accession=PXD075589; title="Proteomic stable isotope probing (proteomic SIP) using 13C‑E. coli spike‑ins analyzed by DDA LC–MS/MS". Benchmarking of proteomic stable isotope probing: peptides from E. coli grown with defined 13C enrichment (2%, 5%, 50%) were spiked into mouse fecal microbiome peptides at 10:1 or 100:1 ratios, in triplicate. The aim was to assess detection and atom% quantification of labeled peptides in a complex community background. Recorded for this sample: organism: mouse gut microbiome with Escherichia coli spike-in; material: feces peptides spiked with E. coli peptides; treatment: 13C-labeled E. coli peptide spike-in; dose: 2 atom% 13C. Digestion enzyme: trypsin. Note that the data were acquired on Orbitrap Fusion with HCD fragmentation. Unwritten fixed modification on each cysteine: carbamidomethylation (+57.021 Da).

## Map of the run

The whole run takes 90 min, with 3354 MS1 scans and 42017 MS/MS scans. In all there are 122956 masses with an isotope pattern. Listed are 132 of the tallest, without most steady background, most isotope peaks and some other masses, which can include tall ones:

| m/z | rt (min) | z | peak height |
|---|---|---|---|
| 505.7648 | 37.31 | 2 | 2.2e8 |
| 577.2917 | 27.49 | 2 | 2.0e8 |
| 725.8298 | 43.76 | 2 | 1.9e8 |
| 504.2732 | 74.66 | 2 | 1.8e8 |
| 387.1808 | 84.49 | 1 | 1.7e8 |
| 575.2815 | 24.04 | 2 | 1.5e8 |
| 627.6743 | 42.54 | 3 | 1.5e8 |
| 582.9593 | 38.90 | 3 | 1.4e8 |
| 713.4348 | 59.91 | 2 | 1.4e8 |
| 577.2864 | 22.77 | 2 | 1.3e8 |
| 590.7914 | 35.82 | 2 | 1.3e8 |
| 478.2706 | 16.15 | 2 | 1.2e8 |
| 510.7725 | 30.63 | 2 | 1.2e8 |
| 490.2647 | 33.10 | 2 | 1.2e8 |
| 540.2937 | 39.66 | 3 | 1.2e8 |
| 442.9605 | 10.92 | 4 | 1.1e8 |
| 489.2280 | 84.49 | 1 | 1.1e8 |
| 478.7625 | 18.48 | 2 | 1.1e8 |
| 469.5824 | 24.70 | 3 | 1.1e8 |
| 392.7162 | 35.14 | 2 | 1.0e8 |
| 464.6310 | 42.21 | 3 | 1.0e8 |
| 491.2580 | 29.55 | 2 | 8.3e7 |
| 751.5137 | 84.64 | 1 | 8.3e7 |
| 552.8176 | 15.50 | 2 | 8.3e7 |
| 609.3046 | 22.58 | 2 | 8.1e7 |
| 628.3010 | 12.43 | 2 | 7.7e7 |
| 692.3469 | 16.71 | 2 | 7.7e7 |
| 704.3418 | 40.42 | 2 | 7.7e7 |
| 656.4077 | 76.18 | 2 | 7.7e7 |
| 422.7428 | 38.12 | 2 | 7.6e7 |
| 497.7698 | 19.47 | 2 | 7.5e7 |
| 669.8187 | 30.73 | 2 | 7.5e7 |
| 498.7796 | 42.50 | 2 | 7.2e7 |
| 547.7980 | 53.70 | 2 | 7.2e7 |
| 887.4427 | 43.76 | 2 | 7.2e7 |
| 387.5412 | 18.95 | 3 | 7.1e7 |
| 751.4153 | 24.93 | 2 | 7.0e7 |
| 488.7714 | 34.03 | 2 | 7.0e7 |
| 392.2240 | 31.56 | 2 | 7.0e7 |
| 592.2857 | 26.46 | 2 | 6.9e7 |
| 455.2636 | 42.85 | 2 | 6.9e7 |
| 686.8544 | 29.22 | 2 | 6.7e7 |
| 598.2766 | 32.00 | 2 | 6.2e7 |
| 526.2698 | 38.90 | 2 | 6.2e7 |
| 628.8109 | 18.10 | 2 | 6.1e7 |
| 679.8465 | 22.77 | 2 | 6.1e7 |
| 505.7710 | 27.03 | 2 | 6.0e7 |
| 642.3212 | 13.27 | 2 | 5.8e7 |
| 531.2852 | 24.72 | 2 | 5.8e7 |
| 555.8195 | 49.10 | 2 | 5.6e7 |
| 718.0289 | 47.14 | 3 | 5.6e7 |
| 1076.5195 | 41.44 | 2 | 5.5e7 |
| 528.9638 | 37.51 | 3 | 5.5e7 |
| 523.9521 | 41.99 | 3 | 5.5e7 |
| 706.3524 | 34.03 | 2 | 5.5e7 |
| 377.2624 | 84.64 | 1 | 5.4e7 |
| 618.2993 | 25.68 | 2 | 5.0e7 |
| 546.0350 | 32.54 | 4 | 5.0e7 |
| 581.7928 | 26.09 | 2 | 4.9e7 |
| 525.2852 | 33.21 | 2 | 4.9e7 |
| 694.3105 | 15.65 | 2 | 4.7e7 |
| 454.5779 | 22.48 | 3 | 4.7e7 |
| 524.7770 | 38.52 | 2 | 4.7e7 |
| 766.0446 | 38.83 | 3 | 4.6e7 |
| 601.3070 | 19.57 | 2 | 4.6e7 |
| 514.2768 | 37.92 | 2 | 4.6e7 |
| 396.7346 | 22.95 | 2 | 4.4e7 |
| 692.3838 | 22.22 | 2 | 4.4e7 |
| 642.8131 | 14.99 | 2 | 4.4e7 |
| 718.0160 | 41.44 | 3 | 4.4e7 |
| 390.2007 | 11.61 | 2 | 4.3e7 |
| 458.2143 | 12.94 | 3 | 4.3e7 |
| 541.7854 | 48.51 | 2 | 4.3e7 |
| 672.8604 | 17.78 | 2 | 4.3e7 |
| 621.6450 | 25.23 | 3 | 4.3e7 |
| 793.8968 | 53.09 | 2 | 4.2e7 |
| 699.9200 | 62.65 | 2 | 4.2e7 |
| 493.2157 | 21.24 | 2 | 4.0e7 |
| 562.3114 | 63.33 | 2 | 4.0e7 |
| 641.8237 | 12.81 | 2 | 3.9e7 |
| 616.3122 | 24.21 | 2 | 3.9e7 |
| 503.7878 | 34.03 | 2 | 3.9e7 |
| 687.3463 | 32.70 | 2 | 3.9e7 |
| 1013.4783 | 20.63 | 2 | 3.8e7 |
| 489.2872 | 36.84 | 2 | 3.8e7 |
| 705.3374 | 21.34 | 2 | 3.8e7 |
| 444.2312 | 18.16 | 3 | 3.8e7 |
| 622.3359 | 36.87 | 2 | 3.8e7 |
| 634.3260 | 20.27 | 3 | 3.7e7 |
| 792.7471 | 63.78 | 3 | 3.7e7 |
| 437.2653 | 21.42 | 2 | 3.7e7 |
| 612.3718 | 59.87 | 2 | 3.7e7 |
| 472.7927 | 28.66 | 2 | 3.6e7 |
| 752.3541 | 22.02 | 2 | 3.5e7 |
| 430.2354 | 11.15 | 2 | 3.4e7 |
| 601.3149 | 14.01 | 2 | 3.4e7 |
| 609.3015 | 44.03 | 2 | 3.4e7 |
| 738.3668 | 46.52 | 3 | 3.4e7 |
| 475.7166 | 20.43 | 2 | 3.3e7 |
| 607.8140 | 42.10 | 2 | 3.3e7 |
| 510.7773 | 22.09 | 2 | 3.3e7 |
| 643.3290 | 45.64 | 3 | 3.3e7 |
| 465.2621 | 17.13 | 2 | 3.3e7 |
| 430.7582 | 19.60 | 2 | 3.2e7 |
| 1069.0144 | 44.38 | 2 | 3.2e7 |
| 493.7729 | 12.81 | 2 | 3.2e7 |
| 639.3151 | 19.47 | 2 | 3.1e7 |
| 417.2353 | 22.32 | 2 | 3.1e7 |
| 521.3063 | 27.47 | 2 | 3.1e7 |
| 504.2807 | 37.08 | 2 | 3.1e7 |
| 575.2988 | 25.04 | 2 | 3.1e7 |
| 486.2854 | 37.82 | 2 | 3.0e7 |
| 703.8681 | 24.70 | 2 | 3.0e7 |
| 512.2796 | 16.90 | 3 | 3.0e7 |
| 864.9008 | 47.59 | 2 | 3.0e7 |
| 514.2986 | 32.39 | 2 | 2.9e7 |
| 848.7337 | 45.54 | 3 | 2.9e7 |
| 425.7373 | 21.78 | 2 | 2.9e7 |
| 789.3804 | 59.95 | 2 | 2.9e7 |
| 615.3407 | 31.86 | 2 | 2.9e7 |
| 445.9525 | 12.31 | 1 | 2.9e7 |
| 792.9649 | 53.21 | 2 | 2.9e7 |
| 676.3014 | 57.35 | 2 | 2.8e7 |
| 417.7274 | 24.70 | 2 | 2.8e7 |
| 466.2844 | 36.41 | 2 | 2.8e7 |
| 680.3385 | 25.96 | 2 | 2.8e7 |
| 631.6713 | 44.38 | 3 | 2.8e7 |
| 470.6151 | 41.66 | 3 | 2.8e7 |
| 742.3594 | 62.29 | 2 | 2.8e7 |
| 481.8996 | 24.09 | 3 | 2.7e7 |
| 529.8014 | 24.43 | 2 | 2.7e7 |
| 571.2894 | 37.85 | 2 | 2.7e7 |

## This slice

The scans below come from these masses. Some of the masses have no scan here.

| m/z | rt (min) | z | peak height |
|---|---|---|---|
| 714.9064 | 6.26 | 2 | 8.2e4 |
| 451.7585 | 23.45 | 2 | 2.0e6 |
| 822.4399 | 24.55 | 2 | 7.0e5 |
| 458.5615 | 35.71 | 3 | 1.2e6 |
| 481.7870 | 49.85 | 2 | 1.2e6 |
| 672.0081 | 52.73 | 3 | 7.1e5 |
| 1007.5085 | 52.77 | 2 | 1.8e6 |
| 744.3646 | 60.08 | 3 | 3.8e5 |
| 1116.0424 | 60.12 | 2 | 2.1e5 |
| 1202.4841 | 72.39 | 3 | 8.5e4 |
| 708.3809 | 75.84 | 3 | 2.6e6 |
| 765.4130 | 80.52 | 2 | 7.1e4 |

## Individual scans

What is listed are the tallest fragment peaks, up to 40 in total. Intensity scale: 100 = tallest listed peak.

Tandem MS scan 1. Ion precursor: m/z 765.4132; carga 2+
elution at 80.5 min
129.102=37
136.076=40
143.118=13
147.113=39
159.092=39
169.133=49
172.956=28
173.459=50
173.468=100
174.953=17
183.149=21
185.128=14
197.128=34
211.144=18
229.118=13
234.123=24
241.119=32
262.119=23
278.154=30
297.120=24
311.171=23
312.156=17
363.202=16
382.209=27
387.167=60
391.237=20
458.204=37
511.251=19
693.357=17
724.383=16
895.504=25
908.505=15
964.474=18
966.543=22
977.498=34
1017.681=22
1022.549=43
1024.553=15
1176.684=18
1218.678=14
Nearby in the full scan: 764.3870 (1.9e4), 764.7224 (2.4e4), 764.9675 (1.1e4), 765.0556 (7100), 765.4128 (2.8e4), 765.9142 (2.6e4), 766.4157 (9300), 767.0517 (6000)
Best match: no confident match

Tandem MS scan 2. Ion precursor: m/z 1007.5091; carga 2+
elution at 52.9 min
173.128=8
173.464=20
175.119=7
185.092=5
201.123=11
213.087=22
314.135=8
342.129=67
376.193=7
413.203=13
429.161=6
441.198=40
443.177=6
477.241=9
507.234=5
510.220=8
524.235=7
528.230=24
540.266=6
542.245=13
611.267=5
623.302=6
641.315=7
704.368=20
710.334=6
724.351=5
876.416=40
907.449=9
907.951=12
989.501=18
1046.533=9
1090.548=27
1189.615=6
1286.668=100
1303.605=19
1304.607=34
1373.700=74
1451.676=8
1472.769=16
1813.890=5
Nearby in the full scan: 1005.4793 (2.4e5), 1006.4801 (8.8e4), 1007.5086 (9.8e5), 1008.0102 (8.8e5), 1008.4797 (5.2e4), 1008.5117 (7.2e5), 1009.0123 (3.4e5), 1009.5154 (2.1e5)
Best match: VTPDEVSPVTLGDNLTSNR - very high
Fragment assignments:
a2	173.128
y1	175.119
int SP	185.092
b2	201.123
int PD	213.087
int TPD	314.135
int PDE	342.129
y3	376.193
b4	413.203
int PDEV	441.198
int TPDE	443.177
y4	477.241
b5-H2O	524.235
int PDEVS	528.230
b5	542.245
b6-H2O	623.302
b6	641.315
y6	704.368
b7-H2O	710.334
y8	876.416
y17²⁺	907.449
y17²⁺+i	907.951
y9	989.501
y10	1090.548
y11	1189.615
y12	1286.668
y13	1373.700
y14	1472.769
y17	1813.890

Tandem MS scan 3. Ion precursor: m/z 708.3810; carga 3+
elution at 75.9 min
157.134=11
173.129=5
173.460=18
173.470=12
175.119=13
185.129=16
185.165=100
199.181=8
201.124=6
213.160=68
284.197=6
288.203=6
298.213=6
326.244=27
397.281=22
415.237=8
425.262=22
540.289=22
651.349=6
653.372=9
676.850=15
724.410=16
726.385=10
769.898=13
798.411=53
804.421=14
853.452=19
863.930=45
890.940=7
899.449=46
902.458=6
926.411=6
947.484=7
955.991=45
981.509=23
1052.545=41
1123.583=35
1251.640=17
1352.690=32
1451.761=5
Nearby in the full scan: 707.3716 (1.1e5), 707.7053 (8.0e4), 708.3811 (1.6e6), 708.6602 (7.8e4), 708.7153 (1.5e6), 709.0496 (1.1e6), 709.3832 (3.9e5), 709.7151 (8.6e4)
Best match: VIIAMGSVTQAAQEAIDHLR - very high
Fragment assignments:
int IA-CO	157.134
int VT-CO	173.129
y1	175.119
int IA	185.129
a2	185.165
int VT	201.124
b2	213.160
y2	288.203
int IIA	298.213
b3	326.244
b4	397.281
y3	425.262
y4	540.289
y5	653.372
y12²⁺	676.850
y6	724.410
y13²⁺	726.385
y14²⁺	769.898
y15²⁺	798.411
y7	853.452
y16²⁺	863.930
y17-NH3²⁺	890.940
y17²⁺	899.449
y18-NH3²⁺	947.484
y18²⁺	955.991
y8	981.509
y9	1052.545
y10	1123.583
y11	1251.640
y12	1352.690
y13	1451.761

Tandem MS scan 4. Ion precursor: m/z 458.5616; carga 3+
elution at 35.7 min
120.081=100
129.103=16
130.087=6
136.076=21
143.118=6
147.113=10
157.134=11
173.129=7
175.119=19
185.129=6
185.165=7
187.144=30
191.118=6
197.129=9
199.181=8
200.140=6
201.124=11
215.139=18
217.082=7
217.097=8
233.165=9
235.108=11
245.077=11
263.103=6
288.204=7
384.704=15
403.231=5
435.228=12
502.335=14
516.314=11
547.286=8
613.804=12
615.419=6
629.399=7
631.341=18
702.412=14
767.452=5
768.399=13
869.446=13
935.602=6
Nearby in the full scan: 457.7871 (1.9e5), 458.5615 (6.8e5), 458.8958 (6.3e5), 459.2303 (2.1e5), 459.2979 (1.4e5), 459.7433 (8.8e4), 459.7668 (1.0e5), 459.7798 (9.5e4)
Best match: FDELTHDLVER - very high
Fragment assignments:
F immonium	120.081
y1	175.119
int LT-CO	187.144
int LT-H2O	197.129
int LT	215.139
int DE-CO	217.082
a2	235.108
int DE	245.077
b2	263.103
y6²⁺	384.704
y3	403.231
y7²⁺	435.228
y4	516.314
y9-H2O²⁺	547.286
y10²⁺	613.804
y5	631.341
y6	768.399
y7	869.446

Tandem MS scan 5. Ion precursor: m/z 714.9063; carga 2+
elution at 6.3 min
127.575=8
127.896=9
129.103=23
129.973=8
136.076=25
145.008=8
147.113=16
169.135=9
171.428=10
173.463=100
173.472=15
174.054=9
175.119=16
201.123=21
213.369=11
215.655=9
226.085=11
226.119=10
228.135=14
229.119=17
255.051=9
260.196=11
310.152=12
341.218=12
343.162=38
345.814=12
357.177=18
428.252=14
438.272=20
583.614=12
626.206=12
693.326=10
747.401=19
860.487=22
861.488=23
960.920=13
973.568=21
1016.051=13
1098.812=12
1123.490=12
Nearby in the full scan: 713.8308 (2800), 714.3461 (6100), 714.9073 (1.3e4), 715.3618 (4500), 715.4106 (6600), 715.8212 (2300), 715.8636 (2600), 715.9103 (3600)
Best match: VENLLLSNQGTIK - high
Fragment assignments:
y1-H2O	129.103
y1	147.113
a2	201.123
b2	229.119
y2	260.196
int NLL	341.218
b3	343.162
int ENL	357.177
int LLSN	428.252
y7	747.401
y8	860.487
y8+i	861.488
y9	973.568

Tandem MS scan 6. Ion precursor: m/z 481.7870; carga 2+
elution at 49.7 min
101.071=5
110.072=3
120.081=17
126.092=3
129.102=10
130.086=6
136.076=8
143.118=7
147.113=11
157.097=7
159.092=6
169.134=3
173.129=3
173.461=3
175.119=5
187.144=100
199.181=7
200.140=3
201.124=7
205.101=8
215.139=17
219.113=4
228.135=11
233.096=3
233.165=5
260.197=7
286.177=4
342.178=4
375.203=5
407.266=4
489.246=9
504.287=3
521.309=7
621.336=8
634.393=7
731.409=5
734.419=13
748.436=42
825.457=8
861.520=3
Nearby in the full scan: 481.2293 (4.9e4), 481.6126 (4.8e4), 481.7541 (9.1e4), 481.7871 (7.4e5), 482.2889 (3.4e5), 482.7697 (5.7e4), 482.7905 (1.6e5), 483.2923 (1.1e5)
Best match: TLNLNFIK - very high
Fragment assignments:
F immonium	120.081
y1-H2O	129.102
y1-NH3	130.086
y1	147.113
a2	187.144
int LN-CO	200.140
b2	215.139
int LN	228.135
y2	260.197
int NLN	342.178
int LNF	375.203
y3	407.266
int NLNF	489.246
y4-NH3	504.287
y4	521.309
y5	634.393
y6-NH3	731.409
y6	748.436
y7	861.520

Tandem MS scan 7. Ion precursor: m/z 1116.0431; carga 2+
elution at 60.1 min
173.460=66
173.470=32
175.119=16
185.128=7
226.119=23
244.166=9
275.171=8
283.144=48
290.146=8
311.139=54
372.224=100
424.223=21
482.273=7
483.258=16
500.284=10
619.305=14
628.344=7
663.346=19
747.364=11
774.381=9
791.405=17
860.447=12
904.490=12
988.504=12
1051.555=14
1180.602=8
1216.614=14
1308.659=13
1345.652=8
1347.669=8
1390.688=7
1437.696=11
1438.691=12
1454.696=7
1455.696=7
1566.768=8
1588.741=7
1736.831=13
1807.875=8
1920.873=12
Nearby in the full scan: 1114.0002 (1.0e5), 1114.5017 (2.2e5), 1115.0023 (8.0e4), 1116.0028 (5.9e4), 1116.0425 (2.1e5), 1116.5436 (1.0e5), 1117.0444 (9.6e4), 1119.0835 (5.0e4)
Best match: FYLAGNQEQEFLQYQPQK - very high
Fragment assignments:
int LA	185.128
int QP	226.119
y2	275.171
a2	283.144
b2	311.139
y3	372.224
b3	424.223
y4-H2O	482.273
y4-NH3	483.258
y4	500.284
y5	663.346
y6-NH3	774.381
y6	791.405
y7	904.490
y8	1051.555
y9	1180.602
y10	1308.659
y11	1437.696
y11+i	1438.691
y14	1736.831
y15	1807.875

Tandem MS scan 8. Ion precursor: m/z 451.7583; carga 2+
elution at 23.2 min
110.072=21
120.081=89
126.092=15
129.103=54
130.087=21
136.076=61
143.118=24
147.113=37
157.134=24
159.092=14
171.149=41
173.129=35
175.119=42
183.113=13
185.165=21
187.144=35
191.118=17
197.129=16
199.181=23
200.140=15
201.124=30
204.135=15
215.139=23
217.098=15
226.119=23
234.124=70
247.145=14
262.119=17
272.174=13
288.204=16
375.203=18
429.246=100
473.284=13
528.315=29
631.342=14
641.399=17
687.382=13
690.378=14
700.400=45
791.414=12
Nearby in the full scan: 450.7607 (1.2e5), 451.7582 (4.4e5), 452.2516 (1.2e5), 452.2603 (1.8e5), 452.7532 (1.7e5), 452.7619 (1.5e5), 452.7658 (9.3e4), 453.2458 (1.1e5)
Best match: NFLVPQGK - moderate
Fragment assignments:
F immonium	120.081
y1-H2O	129.103
y1-NH3	130.087
y1	147.113
y2	204.135
a2	234.124
b2	262.119
b3	375.203
y4	429.246
y5	528.315
y6	641.399

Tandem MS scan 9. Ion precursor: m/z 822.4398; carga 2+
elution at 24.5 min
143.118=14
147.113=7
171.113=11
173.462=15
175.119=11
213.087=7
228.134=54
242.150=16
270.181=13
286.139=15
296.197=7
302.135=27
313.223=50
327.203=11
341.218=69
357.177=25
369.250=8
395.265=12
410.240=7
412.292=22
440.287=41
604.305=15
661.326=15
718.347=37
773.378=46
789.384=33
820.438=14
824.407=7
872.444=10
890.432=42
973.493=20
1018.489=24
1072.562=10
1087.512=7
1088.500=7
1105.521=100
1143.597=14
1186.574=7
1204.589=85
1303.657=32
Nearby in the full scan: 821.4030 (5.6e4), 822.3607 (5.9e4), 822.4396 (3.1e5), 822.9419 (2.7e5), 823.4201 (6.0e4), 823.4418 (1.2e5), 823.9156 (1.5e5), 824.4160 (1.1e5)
Best match: VAGLVVSQTAGGPSGSTR - very high
Fragment assignments:
a2	143.118
b2	171.113
y1	175.119
b3	228.134
int AGL	242.150
int GLV	270.181
a4	313.223
b4	341.218
int GLVV	369.250
a5	412.292
b5	440.287
y6	604.305
y7	661.326
y8	718.347
y9	789.384
y10	890.432
y11	1018.489
y12-H2O	1087.512
y12-NH3	1088.500
y12	1105.521
y13-H2O	1186.574
y13	1204.589
y14	1303.657

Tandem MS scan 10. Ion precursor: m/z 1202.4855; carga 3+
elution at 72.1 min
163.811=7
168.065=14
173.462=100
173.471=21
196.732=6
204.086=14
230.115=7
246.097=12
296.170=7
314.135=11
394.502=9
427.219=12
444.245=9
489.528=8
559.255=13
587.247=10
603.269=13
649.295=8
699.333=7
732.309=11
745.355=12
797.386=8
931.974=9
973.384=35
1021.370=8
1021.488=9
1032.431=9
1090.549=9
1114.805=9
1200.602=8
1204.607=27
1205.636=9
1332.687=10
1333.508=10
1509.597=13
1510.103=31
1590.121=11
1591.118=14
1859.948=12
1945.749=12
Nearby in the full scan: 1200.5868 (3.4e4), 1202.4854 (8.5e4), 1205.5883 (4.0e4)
Best match: TPDLCPIFCDYYNPPDECEWHYEPCGNR via the M+1 peak - high
Fragment assignments:
b3	314.135
b4	427.219
a5	559.255
b5	587.247
y5	603.269
y6	732.309
b7	797.386
y15²⁺	973.384
y8	1032.431
y23²⁺	1509.597
y23²⁺+i	1510.103
y15	1945.749

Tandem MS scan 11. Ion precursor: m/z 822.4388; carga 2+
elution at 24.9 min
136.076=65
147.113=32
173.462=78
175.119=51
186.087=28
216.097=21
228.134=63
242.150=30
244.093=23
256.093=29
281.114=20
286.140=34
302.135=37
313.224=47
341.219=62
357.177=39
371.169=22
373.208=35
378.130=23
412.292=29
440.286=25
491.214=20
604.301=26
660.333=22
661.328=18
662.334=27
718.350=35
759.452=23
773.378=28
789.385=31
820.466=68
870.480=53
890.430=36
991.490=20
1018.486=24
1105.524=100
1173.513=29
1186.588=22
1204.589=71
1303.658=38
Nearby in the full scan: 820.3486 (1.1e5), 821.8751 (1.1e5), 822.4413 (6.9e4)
Same precursor as scan 9 and at about the same time. The peaks in common include that scan's y7, y8, y9, y10, y11, y12, y13 and y14.
Best match: VAGLVVSQTAGGPSGSTR - very high
Fragment assignments:
y1	175.119
int AGG	186.087
int SQ	216.097
b3	228.134
int AGL	242.150
a4	313.224
b4	341.219
a5	412.292
b5	440.286
y6	604.301
y7	661.328
y8	718.350
y9	789.385
y10	890.430
y11	1018.486
y12	1105.524
y13-H2O	1186.588
y13	1204.589
y14	1303.658

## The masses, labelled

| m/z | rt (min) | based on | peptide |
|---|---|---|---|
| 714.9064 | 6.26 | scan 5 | VENLLLSNQGTIK |
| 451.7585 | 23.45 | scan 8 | NFLVPQGK (uncertain) |
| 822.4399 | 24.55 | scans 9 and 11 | VAGLVVSQTAGGPSGSTR |
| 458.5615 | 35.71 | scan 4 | FDELTHDLVER |
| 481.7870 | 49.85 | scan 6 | TLNLNFIK |
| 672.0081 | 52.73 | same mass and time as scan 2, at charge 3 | VTPDEVSPVTLGDNLTSNR |
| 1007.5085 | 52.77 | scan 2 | VTPDEVSPVTLGDNLTSNR |
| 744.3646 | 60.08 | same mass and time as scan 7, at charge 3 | FYLAGNQEQEFLQYQPQK |
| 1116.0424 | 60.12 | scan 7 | FYLAGNQEQEFLQYQPQK |
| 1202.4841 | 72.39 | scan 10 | TPDLCPIFCDYYNPPDECEWHYEPCGNR via the M+1 peak |
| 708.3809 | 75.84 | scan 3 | VIIAMGSVTQAAQEAIDHLR |
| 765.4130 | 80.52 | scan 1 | not assigned |